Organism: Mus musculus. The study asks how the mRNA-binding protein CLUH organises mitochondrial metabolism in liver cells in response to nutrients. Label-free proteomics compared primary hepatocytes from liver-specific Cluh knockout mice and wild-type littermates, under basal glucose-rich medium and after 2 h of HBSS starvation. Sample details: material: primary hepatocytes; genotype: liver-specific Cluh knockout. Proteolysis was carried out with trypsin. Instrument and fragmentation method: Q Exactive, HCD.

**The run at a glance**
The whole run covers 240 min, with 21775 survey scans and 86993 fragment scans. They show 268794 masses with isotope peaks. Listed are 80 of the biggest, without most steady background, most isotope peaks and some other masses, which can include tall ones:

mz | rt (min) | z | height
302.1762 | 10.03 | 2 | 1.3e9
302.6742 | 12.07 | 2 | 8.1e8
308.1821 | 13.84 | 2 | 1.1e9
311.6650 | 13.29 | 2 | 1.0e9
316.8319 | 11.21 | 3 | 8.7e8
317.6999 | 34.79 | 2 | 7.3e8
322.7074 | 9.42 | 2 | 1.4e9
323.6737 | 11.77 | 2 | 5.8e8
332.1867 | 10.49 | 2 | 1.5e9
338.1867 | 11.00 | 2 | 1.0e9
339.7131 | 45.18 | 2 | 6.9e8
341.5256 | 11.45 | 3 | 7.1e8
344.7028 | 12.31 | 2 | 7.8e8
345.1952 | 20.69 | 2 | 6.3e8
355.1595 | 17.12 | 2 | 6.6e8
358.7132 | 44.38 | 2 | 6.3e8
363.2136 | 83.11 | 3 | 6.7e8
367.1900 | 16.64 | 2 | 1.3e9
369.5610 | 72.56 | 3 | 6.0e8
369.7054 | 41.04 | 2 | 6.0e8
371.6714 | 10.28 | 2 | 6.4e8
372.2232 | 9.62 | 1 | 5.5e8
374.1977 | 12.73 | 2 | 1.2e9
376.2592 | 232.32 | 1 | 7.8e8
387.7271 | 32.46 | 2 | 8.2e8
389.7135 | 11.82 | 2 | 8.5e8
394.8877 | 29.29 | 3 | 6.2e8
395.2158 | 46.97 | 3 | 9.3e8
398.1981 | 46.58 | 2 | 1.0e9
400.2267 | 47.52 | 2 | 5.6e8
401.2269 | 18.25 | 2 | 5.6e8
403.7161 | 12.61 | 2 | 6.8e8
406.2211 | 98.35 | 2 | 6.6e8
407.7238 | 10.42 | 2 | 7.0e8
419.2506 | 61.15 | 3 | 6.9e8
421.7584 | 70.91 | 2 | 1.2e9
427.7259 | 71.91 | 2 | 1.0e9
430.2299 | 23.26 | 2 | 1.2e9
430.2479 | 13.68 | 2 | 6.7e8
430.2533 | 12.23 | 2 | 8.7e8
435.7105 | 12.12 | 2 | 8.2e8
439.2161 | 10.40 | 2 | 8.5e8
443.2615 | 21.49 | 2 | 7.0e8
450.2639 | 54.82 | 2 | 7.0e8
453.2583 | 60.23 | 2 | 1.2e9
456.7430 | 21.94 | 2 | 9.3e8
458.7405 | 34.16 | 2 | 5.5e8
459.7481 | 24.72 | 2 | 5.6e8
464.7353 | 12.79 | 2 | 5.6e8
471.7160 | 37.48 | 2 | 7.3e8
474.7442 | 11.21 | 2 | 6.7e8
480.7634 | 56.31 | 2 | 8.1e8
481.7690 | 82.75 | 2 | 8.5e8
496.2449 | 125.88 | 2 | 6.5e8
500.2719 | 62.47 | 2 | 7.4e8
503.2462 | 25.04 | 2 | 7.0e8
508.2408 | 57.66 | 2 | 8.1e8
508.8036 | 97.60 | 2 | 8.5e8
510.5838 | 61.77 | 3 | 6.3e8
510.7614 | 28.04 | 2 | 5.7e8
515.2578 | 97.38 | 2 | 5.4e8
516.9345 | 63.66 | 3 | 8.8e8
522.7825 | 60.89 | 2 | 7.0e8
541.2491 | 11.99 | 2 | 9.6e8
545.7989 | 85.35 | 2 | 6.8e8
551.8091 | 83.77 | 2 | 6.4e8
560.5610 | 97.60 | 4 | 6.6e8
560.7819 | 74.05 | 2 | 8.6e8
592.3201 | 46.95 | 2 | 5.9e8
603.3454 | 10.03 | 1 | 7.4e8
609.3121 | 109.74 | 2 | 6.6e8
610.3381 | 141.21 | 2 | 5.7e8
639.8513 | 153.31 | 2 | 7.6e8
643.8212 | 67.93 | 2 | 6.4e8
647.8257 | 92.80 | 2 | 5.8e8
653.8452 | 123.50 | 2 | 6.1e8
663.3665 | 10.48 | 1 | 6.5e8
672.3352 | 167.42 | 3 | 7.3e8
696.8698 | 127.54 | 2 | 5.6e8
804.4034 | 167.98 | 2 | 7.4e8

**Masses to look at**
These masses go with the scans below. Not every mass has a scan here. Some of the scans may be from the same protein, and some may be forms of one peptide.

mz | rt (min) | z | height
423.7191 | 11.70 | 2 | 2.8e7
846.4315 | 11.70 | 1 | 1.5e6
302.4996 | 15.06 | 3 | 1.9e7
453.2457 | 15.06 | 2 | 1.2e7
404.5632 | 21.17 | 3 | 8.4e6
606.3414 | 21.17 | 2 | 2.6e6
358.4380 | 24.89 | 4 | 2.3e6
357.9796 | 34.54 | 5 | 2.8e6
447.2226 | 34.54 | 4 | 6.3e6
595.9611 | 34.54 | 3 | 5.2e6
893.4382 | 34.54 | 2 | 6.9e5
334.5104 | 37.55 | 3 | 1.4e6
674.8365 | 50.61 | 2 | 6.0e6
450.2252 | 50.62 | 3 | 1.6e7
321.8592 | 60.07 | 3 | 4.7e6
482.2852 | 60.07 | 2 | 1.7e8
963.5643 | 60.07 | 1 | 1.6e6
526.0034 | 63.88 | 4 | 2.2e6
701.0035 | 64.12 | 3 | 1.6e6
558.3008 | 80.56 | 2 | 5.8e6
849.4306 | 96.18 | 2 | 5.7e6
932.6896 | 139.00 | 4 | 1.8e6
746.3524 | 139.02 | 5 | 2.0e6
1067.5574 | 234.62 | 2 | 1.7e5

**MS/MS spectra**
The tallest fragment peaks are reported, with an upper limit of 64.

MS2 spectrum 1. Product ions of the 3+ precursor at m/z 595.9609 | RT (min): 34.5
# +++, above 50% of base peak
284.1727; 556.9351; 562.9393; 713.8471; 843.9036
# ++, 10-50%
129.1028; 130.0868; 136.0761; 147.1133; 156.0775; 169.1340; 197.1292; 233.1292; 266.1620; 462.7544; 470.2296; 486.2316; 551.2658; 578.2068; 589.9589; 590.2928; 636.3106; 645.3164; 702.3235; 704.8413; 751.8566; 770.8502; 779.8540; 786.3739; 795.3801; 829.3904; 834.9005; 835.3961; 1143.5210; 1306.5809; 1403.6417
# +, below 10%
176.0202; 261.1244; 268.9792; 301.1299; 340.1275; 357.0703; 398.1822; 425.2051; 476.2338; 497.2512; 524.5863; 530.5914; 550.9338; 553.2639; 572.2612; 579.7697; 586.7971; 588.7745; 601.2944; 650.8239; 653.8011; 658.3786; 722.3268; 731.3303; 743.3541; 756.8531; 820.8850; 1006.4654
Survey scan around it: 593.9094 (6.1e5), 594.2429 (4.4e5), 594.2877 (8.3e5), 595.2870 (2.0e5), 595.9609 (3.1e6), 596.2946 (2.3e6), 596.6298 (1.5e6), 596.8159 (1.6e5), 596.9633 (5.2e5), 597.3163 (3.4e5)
Peaks accounted for: 147.1133 (y1); 284.1727 (y2); 486.2316 (y4); 301.1299 (y5++); 588.7745 (y9++); 645.3164 (y10++); 713.8471 (y11++); 476.2338 (y11+++); 795.3801 (y12++); 530.5914 (y12+++); 843.9036 (y13++); 562.9393 (y13+++); 197.1292 (b2); 497.2512 (b4); 650.8239 (b10++); 751.8566 (b12++); 129.1028 (y1-H2O); 130.0868 (y1-NH3); 266.1620 (y2-H2O); 579.7697 (y9-H2O++); 636.3106 (y10-H2O++); 704.8413 (y11-H2O++); 786.3739 (y12-H2O++); 834.9005 (y13-H2O++); 835.3961 (y13-NH3++); 169.1340 (a2); 589.9589 (prec-H2O+++); 233.1292 (int(PY-CO)); 261.1244 (int(PY)); 340.1275 (int(SDH)); 398.1822 (int(PYH)); 136.0761 (imm Y); 590.2928 (prec-H2O+++ isotope)
Possible identities: {"VPYHIRQYQDSDHK": 0.99}
From: N-acetyltransferase 8 (GCN5-related) family member 1 (Nat8f1, E9PUL7) (or a close relative)

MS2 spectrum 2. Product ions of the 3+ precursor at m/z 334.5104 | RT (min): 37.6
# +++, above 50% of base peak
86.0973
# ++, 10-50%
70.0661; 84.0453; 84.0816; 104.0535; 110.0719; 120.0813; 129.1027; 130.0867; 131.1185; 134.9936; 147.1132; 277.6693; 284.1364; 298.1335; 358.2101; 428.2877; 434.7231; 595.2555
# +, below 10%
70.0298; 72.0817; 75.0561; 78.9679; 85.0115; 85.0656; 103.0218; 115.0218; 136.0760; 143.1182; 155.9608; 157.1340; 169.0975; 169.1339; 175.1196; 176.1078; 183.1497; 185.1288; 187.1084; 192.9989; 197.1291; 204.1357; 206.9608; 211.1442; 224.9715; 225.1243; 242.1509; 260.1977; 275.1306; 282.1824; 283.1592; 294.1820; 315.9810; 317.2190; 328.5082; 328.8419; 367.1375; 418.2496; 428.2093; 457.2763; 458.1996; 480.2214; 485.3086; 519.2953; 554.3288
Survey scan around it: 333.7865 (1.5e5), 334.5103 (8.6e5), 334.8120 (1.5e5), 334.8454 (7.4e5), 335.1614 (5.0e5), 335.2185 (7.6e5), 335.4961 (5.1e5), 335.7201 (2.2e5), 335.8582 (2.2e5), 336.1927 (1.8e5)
Peaks accounted for: 147.1132 (y1); 294.1820 (y2); 204.1357 (y3++); 458.1996 (b4); 595.2555 (b5); 298.1335 (b5++); 428.2093 (b7++); 129.1027 (y1-H2O); 130.0867 (y1-NH3); 328.5082 (prec-H2O+++); 84.0816 (imm K-NH3); 86.0973 (imm L/I); 110.0719 (imm H); 120.0813 (imm F); 328.8419 (prec-H2O+++ isotope)
Possible identities: {"[+42.0106]-GSRDHLFK": 0.40, "something else": 0.60}
From: Ras-related protein Rab-7L1 (Rab29, Q91YQ1), if the peptide is right

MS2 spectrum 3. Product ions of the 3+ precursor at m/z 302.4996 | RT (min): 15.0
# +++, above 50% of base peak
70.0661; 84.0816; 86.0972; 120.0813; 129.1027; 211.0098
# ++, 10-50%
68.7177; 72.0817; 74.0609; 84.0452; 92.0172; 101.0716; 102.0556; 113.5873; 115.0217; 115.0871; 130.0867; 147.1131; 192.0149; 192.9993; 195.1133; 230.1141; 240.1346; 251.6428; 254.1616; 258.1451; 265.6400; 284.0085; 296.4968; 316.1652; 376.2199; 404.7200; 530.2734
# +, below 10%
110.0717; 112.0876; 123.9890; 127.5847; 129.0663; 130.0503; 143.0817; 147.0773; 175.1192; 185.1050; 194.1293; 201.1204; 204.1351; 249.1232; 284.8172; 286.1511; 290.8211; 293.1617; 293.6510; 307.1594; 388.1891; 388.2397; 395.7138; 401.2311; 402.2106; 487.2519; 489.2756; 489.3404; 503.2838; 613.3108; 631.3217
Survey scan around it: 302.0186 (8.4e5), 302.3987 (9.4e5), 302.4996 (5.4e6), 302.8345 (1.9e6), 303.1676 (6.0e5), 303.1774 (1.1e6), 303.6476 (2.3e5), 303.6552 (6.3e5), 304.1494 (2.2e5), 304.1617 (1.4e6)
Peaks accounted for: 147.1131 (y1); 74.0609 (y1++); 376.2199 (y3); 404.7200 (y6++); 254.1616 (b2); 127.5847 (b2++); 401.2311 (b3); 201.1204 (b3++); 530.2734 (b4); 265.6400 (b4++); 631.3217 (b5); 316.1652 (b5++); 129.1027 (y1-H2O); 130.0867 (y1-NH3); 258.1451 (y2-NH3); 487.2519 (y4-H2O); 395.7138 (y6-H2O++); 613.3108 (b5-H2O); 307.1594 (b5-H2O++); 296.4968 (prec-H2O+++); 70.0661 (imm P); 84.0452 (imm E-H2O); 84.0816 (imm K-NH3); 101.0716 (imm Q); 102.0556 (imm E); 112.0876 (imm R-NH3); 120.0813 (imm F)
Possible identities: {"PRFETQK": 0.99}
From: N-acetyltransferase 8 (GCN5-related) family member 1 (Nat8f1, E9PUL7)

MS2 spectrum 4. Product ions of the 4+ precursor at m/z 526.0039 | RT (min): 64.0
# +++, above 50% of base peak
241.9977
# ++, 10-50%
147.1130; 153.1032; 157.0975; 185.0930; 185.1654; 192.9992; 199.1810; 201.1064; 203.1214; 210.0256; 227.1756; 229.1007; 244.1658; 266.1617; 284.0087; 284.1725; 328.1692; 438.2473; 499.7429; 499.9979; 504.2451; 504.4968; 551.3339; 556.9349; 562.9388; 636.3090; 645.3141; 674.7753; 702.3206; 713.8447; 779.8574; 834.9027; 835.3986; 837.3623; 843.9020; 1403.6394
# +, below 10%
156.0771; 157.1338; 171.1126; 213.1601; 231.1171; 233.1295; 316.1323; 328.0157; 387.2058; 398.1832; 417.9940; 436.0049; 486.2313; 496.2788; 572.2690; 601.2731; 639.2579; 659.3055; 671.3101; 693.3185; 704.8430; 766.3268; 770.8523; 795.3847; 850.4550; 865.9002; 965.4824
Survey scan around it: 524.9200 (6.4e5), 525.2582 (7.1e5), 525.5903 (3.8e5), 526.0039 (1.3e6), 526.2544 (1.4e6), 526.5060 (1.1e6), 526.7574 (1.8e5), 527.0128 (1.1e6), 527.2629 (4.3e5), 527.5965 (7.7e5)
Compared with scan 1, this peptide measures about 315.13 Da heavier. Recurring here: that scan's y1, y2, y4, y10++, y11++, y12++, y13++ and y13+++.
Peaks accounted for: 147.1130 (y1); 284.1725 (y2); 486.2313 (y4); 645.3141 (y10++); 713.8447 (y11++); 795.3847 (y12++); 843.9020 (y13++); 562.9388 (y13+++); 504.2451 (y16++++); 185.0930 (b2); 316.1323 (b3); 266.1617 (y2-H2O); 636.3090 (y10-H2O++); 704.8430 (y11-H2O++); 834.9027 (y13-H2O++); 835.3986 (y13-NH3++); 157.0975 (a2); 328.1692 (int(PMV)); 398.1832 (int(PYH)); 504.4968 (y16++++ isotope)
Possible identities: {"SPMVPYHIRQYQDSDHK": 0.99}
From: N-acetyltransferase 8 (GCN5-related) family member 1 (Nat8f1, E9PUL7)

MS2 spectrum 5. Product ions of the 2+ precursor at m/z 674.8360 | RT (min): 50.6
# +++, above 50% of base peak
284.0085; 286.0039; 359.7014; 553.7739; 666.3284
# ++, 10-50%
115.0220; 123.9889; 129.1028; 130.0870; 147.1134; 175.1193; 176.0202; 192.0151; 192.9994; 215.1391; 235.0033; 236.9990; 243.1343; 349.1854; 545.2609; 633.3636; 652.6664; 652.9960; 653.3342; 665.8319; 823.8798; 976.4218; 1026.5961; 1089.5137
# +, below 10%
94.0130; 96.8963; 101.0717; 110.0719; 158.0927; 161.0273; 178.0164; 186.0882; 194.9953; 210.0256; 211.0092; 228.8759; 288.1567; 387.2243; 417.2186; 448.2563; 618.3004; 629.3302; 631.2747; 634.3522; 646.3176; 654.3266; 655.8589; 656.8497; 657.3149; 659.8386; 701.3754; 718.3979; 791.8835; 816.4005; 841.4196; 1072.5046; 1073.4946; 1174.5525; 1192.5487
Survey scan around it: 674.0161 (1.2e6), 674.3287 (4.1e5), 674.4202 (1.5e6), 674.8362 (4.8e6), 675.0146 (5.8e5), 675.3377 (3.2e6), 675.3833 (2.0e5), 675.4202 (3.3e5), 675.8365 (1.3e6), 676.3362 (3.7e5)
Peaks accounted for: 175.1193 (y1); 349.1854 (y3); 448.2563 (y4); 718.3979 (y6); 359.7014 (y6++); 417.2186 (y7++); 553.7739 (y9++); 618.3004 (y10++); 243.1343 (b2); 631.2747 (b5); 1174.5525 (b10); 158.0927 (y1-NH3); 701.3754 (y6-NH3); 816.4005 (y7-NH3); 976.4218 (y8-NH3); 1089.5137 (y9-NH3); 545.2609 (y9-NH3++); 215.1391 (a2); 665.8319 (prec-H2O++); 666.3284 (prec-NH3++)
Possible identities: {"LELC[+57.0215]DNRVSSR": 0.99}
From: Cytochrome b-c1 complex subunit 6, mitochondrial (Uqcrh, P99028)

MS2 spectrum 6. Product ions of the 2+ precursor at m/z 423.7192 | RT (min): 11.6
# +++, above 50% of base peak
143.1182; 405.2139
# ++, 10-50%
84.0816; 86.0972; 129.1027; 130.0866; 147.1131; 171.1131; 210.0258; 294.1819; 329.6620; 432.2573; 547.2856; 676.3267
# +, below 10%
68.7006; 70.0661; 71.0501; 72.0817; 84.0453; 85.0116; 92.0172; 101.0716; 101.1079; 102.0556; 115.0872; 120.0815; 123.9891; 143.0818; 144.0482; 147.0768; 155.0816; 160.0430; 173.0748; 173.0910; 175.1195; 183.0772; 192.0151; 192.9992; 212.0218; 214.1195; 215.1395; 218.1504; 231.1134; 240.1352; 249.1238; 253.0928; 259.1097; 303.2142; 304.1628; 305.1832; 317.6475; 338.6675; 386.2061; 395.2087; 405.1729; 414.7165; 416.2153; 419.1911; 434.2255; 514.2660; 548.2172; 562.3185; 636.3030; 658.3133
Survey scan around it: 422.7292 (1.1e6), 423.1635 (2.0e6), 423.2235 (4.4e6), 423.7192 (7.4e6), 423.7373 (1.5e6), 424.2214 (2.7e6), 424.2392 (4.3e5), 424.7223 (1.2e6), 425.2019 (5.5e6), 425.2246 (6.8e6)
Peaks accounted for: 147.1131 (y1); 303.2142 (y2); 432.2573 (y3); 547.2856 (y4); 676.3267 (y5); 338.6675 (y5++); 395.2087 (y6++); 171.1131 (b2); 129.1027 (y1-H2O); 130.0866 (y1-NH3); 658.3133 (y5-H2O); 329.6620 (y5-H2O++); 386.2061 (y6-H2O++); 143.1182 (a2); 414.7165 (prec-H2O++); 84.0453 (imm E-H2O); 84.0816 (imm K-NH3); 86.0972 (imm L/I); 101.1079 (imm K); 102.0556 (imm E)
Possible identities: {"GLEDERK": 0.99}
From: Cytochrome b-c1 complex subunit 6, mitochondrial (Uqcrh, P99028)

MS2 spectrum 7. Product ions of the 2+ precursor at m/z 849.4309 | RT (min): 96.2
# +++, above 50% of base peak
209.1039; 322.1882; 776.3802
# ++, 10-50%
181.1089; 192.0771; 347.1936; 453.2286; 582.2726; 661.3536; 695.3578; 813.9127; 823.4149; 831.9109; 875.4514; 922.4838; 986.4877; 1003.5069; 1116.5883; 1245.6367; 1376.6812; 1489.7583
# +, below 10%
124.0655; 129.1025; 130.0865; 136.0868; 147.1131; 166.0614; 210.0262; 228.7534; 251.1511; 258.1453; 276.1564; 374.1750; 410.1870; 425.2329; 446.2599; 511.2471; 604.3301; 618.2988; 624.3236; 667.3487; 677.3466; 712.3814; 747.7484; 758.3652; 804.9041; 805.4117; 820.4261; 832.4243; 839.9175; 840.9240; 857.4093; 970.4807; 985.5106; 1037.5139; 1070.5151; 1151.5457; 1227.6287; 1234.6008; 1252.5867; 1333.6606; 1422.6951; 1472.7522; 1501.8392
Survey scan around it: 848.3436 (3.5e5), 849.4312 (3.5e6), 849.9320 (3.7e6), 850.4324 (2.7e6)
Peaks accounted for: 147.1131 (y1); 276.1564 (y2); 347.1936 (y3); 1003.5069 (y10); 1116.5883 (y11); 582.2726 (b5); 695.3578 (b6); 1422.6951 (b14); 776.3802 (b15++); 129.1025 (y1-H2O); 130.0865 (y1-NH3); 258.1453 (y2-H2O); 677.3466 (b6-H2O); 1333.6606 (b13-H2O); 840.9240 (prec-NH3++)
Possible identities: {"NSHRSLSGC[+57.0215]PIAAAEK": 0.30, "something else": 0.70}
From: Myelin transcription factor 1-like protein (Myt1l, P97500), if the peptide is right

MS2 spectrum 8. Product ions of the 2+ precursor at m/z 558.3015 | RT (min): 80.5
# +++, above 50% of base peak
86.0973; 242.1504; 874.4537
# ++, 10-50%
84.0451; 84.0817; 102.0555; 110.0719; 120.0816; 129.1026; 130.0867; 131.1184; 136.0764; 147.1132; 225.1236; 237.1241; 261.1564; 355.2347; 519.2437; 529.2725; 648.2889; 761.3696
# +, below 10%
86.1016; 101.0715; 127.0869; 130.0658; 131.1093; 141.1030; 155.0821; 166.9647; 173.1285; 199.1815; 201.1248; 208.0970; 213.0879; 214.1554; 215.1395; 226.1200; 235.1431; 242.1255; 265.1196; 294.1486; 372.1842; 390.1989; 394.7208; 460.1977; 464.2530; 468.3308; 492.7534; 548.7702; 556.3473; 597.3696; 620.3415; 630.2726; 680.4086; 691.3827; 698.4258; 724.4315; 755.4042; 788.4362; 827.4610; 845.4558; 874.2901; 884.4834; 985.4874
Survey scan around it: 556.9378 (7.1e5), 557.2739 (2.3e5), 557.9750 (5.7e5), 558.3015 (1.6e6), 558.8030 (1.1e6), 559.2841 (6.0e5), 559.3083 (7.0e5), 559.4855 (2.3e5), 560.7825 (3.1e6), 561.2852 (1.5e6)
Peaks accounted for: 147.1132 (y1); 261.1564 (y2); 390.1989 (y3); 519.2437 (y4); 648.2889 (y5); 761.3696 (y6); 874.4537 (y7); 242.1504 (b2); 355.2347 (b3); 129.1026 (y1-H2O); 130.0867 (y1-NH3); 630.2726 (y5-H2O); 985.4874 (y8-NH3); 492.7534 (y8-H2O++); 225.1236 (b2-NH3); 214.1554 (a2); 84.0451 (imm E-H2O); 84.0817 (imm K-NH3); 86.0973 (imm L/I); 101.0715 (imm Q); 102.0555 (imm E)
Possible identities: {"LQLLEEENK": 0.99}
From: Mitochondrial fission factor (Mff, Q6PCP5)
Probable co-eluting peptide: RVLVETEGPAGVAVM[+15.9949]K, charge 3, m/z 557.98; its peaks: 294.1486 (y2); 464.2530 (y4); 468.3308 (b4); 597.3696 (b5); 620.3415 (y6); 691.3827 (y7); 698.4258 (b6); 788.4362 (y8); 827.4610 (b7); 845.4558 (y9); 884.4834 (b8)

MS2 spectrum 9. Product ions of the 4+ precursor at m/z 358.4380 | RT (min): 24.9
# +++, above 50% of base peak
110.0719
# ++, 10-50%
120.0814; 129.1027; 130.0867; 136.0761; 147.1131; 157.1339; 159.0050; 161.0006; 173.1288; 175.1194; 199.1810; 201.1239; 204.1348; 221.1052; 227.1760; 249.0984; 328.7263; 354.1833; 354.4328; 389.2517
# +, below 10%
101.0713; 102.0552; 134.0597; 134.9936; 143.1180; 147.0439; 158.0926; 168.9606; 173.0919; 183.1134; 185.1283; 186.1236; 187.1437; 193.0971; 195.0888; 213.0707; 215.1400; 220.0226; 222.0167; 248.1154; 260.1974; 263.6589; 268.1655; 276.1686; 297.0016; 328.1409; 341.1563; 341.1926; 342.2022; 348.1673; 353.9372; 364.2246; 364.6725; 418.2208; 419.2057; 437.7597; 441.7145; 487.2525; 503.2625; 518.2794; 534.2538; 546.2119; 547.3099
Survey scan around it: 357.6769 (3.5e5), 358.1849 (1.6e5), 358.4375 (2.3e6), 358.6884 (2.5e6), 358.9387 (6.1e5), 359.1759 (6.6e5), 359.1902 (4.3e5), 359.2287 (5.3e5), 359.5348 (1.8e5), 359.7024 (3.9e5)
Peaks accounted for: 147.1131 (y1); 204.1348 (y2); 341.1926 (y3); 441.7145 (y7++); 129.1027 (y1-H2O); 130.0867 (y1-NH3); 186.1236 (y2-H2O); 364.6725 (y6-NH3++); 248.1154 (b2-H2O); 249.0984 (b2-NH3); 348.1673 (b3-NH3); 418.2208 (b4-H2O); 419.2057 (b4-NH3); 101.0713 (a1); 353.9372 (prec-H2O++++); 354.1833 (prec-NH3++++); 102.0552 (imm E); 110.0719 (imm H); 120.0814 (imm F); 354.4328 (prec-NH3++++ isotope)
Possible identities: {"QHVALHQEFHGK": 0.90}
From: Protein FMC1 homolog (Fmc1, Q9CR13)

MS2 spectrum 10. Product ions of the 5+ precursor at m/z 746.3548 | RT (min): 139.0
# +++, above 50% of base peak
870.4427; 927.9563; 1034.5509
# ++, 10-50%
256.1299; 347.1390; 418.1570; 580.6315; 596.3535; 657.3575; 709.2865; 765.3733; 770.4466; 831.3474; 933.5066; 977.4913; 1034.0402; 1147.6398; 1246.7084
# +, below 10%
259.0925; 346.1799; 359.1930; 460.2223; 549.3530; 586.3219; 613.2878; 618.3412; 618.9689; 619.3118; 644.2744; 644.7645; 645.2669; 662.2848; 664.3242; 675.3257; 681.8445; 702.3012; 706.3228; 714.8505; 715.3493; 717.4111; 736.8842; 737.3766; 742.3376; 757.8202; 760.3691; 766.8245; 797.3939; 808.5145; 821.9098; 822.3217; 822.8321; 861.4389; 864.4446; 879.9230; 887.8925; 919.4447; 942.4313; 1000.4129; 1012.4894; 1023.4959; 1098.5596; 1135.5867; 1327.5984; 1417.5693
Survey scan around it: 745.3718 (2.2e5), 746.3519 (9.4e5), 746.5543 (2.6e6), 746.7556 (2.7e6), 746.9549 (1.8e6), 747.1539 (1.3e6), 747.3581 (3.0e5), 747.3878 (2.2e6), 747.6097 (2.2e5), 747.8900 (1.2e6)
Peaks accounted for: 664.3242 (y10++); 714.8505 (y11++); 765.3733 (y12++); 821.9098 (y13++); 870.4427 (y14++); 580.6315 (y14+++); 927.9563 (y15++); 618.9689 (y15+++); 977.4913 (y16++); 1034.0402 (y17++); 1098.5596 (y18++); 346.1799 (b3); 662.2848 (b7); 702.3012 (b13++); 766.8245 (b14++); 831.3474 (b15++); 887.8925 (b16++); 861.4389 (y14-H2O++); 919.4447 (y15-NH3++); 644.2744 (b7-H2O); 757.8202 (b14-H2O++); 822.8321 (b15-NH3++); 259.0925 (int(EE)); 359.1930 (int(LTGS)); 613.2878 (int(PKEEE)); 715.3493 (y11++ isotope)
Possible identities: {"MLTGSGDPKEEEEEELVDPLTTVREHC[+57.0215]EQLEK": 0.90}
From: Cytochrome b-c1 complex subunit 6, mitochondrial (Uqcrh, P99028)

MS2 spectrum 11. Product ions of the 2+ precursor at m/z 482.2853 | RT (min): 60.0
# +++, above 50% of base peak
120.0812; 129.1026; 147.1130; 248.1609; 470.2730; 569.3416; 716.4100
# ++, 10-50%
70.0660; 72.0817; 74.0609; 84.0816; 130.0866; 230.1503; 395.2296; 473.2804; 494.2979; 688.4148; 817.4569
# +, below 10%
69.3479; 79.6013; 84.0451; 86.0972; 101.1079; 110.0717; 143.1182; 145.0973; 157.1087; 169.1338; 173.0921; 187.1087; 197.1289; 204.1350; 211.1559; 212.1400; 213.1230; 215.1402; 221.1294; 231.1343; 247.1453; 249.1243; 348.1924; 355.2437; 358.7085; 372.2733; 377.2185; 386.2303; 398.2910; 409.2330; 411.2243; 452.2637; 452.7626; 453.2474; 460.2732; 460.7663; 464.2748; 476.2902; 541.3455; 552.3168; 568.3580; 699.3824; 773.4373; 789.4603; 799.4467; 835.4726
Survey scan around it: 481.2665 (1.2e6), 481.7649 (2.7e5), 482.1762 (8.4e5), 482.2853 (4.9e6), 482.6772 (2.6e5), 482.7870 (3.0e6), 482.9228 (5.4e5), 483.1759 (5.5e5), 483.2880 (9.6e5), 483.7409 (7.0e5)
Peaks accounted for: 147.1130 (y1); 248.1609 (y2); 395.2296 (y3); 494.2979 (y4); 355.2437 (b3); 470.2730 (b4); 569.3416 (b5); 716.4100 (b6); 358.7085 (b6++); 817.4569 (b7); 409.2330 (b7++); 129.1026 (y1-H2O); 130.0866 (y1-NH3); 230.1503 (y2-H2O); 231.1343 (y2-NH3); 377.2185 (y3-H2O); 476.2902 (y4-H2O); 452.2637 (b4-H2O); 453.2474 (b4-NH3); 552.3168 (b5-NH3); 699.3824 (b6-NH3); 799.4467 (b7-H2O); 541.3455 (a5); 688.4148 (a6); 789.4603 (a7); 473.2804 (prec-H2O++); 221.1294 (int(FT-CO)); 247.1453 (int(VF)); 249.1243 (int(FT)); 348.1924 (int(VFT)); 72.0817 (imm V); 74.0609 (imm T); 84.0816 (imm K-NH3); 101.1079 (imm K); 120.0812 (imm F)
Possible identities: {"RVVDVFTK": 0.99}
From: N-acetyltransferase 8 (GCN5-related) family member 1 (Nat8f1, E9PUL7)

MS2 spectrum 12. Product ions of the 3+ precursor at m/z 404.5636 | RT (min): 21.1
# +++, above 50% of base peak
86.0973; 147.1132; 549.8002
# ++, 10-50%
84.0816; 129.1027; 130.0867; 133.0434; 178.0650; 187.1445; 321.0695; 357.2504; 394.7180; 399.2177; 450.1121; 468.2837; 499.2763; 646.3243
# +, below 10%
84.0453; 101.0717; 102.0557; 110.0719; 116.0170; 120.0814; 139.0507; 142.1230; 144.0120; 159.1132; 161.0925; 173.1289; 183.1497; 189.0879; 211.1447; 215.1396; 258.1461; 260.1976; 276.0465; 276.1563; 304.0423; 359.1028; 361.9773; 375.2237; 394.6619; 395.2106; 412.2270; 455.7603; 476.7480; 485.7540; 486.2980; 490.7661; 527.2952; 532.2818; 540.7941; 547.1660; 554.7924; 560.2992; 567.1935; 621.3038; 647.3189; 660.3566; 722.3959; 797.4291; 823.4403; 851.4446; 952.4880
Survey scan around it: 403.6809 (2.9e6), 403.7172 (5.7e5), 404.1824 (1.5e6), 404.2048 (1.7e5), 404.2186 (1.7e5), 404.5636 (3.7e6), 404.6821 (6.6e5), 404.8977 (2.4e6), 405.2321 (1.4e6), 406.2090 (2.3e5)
Peaks accounted for: 147.1132 (y1); 276.1563 (y2); 375.2237 (y3); 797.4291 (y6); 399.2177 (y6++); 455.7603 (y7++); 499.2763 (y8++); 549.8002 (y9++); 215.1396 (b2); 129.1027 (y1-H2O); 130.0867 (y1-NH3); 258.1461 (y2-H2O); 490.7661 (y8-NH3++); 540.7941 (y9-H2O++); 187.1445 (a2); 161.0925 (int(TS-CO)); 189.0879 (int(TS)); 84.0453 (imm E-H2O); 84.0816 (imm K-NH3); 86.0973 (imm L/I); 102.0557 (imm E); 110.0719 (imm H)
Possible identities: {"ITSLHREVEK": 0.99}
From: Nuclear pore glycoprotein p62 (Nup62, Q63850)

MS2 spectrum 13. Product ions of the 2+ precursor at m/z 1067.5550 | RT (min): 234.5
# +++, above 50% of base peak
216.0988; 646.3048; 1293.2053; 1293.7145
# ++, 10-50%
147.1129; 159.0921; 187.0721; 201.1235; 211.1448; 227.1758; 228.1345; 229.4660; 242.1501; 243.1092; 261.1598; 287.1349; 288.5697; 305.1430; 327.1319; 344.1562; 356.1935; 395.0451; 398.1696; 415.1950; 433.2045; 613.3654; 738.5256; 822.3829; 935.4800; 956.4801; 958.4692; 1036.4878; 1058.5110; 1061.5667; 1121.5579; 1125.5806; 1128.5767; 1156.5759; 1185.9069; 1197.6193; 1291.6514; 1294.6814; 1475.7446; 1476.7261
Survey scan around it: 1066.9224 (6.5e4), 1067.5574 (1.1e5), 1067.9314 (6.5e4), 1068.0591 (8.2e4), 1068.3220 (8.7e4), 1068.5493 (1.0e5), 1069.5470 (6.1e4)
Peaks accounted for: nothing assigned
Possible identities: none found

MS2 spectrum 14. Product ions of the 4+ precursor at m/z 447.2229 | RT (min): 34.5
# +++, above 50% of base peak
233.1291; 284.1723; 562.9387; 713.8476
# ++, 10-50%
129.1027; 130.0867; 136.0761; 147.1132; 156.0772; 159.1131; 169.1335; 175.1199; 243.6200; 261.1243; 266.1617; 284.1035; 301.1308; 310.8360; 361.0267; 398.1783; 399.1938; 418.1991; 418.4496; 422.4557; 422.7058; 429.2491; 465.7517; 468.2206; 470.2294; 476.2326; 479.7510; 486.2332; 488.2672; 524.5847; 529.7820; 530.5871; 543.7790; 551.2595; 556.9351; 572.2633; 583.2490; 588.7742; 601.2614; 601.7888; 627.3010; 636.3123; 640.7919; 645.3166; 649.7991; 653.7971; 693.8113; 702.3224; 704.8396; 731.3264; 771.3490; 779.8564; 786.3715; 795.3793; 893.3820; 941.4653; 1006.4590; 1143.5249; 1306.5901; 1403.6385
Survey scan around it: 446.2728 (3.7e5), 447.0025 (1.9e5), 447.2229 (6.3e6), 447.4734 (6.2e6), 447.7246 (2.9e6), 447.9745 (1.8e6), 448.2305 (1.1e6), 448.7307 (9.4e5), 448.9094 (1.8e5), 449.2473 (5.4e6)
Same neutral mass as scan 1, at another charge and at about the same time. Shared peaks include scan 1's y5++, y9++, y10++, y11++, y11+++, y12++, y12+++ and y13+++.
Peaks accounted for: 147.1132 (y1); 284.1723 (y2); 486.2332 (y4); 243.6200 (y4++); 601.2614 (y5); 301.1308 (y5++); 588.7742 (y9++); 645.3166 (y10++); 713.8476 (y11++); 476.2326 (y11+++); 795.3793 (y12++); 530.5871 (y12+++); 562.9387 (y13+++); 422.4557 (y13++++); 129.1027 (y1-H2O); 130.0867 (y1-NH3); 266.1617 (y2-H2O); 468.2206 (y4-H2O); 583.2490 (y5-H2O); 636.3123 (y10-H2O++); 704.8396 (y11-H2O++); 786.3715 (y12-H2O++); 169.1335 (a2); 233.1291 (int(PY-CO)); 261.1243 (int(PY)); 136.0761 (imm Y); 422.7058 (y13++++ isotope)
Possible identities: {"VPYHIRQYQDSDHK": 0.99}
From: N-acetyltransferase 8 (GCN5-related) family member 1 (Nat8f1, E9PUL7) (or a close relative)

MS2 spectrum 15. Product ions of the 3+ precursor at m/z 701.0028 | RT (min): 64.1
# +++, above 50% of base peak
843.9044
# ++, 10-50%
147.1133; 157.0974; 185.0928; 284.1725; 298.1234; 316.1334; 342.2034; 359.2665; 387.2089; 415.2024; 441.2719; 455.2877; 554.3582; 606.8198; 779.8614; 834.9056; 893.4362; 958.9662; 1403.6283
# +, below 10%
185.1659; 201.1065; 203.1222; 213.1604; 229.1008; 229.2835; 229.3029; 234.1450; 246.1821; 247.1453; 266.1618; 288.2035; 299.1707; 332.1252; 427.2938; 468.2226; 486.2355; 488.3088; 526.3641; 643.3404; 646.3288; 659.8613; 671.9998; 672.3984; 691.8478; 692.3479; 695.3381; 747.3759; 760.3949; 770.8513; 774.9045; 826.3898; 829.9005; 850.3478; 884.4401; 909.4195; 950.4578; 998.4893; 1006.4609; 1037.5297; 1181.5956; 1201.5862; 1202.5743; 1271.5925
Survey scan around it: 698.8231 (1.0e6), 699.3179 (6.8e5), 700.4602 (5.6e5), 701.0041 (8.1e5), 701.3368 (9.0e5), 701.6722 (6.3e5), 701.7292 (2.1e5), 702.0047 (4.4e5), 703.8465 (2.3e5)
Same neutral mass as scan 4, at another charge and at about the same time. Shared peaks include that scan's b2, b3, y1, y2, y4 and y13++.
Peaks accounted for: 147.1133 (y1); 284.1725 (y2); 486.2355 (y4); 843.9044 (y13++); 893.4362 (y14++); 958.9662 (y15++); 185.0928 (b2); 316.1334 (b3); 415.2024 (b4); 909.4195 (b15++); 266.1618 (y2-H2O); 468.2226 (y4-H2O); 834.9056 (y13-H2O++); 884.4401 (y14-H2O++); 998.4893 (y16-H2O++); 298.1234 (b3-H2O); 157.0974 (a2); 387.2089 (a4); 201.1065 (int(PM-CO)); 229.1008 (int(PM))
Possible identities: {"SPMVPYHIRQYQDSDHK": 0.90}
From: N-acetyltransferase 8 (GCN5-related) family member 1 (Nat8f1, E9PUL7)

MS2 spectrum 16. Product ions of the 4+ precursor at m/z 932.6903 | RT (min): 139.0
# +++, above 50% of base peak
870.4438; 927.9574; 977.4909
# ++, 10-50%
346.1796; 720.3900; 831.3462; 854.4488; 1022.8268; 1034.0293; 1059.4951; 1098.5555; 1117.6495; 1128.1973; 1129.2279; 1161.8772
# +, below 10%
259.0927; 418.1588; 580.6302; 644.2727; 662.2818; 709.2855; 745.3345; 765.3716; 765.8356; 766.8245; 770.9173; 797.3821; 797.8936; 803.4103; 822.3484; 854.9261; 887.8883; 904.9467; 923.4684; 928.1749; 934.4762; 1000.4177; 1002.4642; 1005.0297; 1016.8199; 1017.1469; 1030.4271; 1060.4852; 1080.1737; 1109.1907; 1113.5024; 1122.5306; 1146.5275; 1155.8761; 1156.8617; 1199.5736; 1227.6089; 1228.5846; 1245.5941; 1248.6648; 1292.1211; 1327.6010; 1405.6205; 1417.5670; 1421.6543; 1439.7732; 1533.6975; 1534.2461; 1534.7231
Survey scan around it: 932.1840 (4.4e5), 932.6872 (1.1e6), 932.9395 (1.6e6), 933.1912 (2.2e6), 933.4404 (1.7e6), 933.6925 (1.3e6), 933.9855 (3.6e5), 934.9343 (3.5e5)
The same neutral mass as scan 10, in a different charge state and at about the same time. Shared peaks include scan 10's b16++, y12++, y14++, y14+++, y15++, y16++, y17++ and y18++.
Peaks accounted for: 1228.5846 (y9); 765.3716 (y12++); 870.4438 (y14++); 580.6302 (y14+++); 927.9574 (y15++); 977.4909 (y16++); 1034.0293 (y17++); 1098.5555 (y18++); 1227.6089 (y20++); 1292.1211 (y21++); 1022.8268 (y25+++); 1080.1737 (y27+++); 1109.1907 (y28+++); 1128.1973 (y29+++); 1161.8772 (y30+++); 1199.5736 (y31+++); 346.1796 (b3); 662.2818 (b7); 766.8245 (b14++); 831.3462 (b15++); 887.8883 (b16++); 644.2727 (b7-H2O); 822.3484 (b15-H2O++); 928.1749 (prec-H2O++++); 259.0927 (int(EE))
Possible identities: {"MLTGSGDPKEEEEEELVDPLTTVREHC[+57.0215]EQLEK": 0.90}
From: Cytochrome b-c1 complex subunit 6, mitochondrial (Uqcrh, P99028)

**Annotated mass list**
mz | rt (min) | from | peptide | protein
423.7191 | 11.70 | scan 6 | GLEDERK | Uqcrh
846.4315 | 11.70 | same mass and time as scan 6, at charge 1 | GLEDERK | Uqcrh
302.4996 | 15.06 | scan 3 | PRFETQK | Nat8f1
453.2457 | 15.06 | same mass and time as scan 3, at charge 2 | PRFETQK | Nat8f1
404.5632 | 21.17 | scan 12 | ITSLHREVEK | Nup62
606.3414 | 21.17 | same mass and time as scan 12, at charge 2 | ITSLHREVEK | Nup62
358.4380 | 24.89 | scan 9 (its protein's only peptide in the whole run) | QHVALHQEFHGK | Fmc1 (rests on one peptide)
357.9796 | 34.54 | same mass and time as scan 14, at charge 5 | VPYHIRQYQDSDHK | Nat8f1 (or a close relative)
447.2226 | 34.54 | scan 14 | VPYHIRQYQDSDHK | Nat8f1 (or a close relative)
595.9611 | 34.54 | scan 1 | VPYHIRQYQDSDHK | Nat8f1 (or a close relative)
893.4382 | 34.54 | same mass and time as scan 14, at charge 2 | VPYHIRQYQDSDHK | Nat8f1 (or a close relative)
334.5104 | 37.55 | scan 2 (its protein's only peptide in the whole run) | [+42.0106]-GSRDHLFK (only a guess) | Rab29, if the peptide is right (rests on one peptide)
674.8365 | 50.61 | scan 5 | LELC[+57.0215]DNRVSSR | Uqcrh
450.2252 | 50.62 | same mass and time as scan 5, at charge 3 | LELC[+57.0215]DNRVSSR | Uqcrh
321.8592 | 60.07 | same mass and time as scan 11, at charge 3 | RVVDVFTK | Nat8f1
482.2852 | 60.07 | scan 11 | RVVDVFTK | Nat8f1
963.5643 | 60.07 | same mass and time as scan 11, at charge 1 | RVVDVFTK | Nat8f1
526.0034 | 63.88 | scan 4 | SPMVPYHIRQYQDSDHK | Nat8f1
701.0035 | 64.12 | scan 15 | SPMVPYHIRQYQDSDHK | Nat8f1
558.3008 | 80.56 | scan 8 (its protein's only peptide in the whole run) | LQLLEEENK | Mff (rests on one peptide)
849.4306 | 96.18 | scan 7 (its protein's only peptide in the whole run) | NSHRSLSGC[+57.0215]PIAAAEK (only a guess) | Myt1l, if the peptide is right (rests on one peptide)
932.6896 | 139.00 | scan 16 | MLTGSGDPKEEEEEELVDPLTTVREHC[+57.0215]EQLEK | Uqcrh
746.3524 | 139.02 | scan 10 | MLTGSGDPKEEEEEELVDPLTTVREHC[+57.0215]EQLEK | Uqcrh
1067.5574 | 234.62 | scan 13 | unknown | -

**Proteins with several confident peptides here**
- Scans 1, 3, 4, 11, 14 and 15: 4 peptides of N-acetyltransferase 8 (GCN5-related) family member 1 (Nat8f1, E9PUL7). These scans cover residues 2-33 of its 232 residues. 1 of the peptides could also come from a close relative.
- Scans 5, 6, 10 and 16: 3 peptides of Cytochrome b-c1 complex subunit 6, mitochondrial (Uqcrh, P99028). These scans cover residues 2-40 and 48-58 of its 89 residues.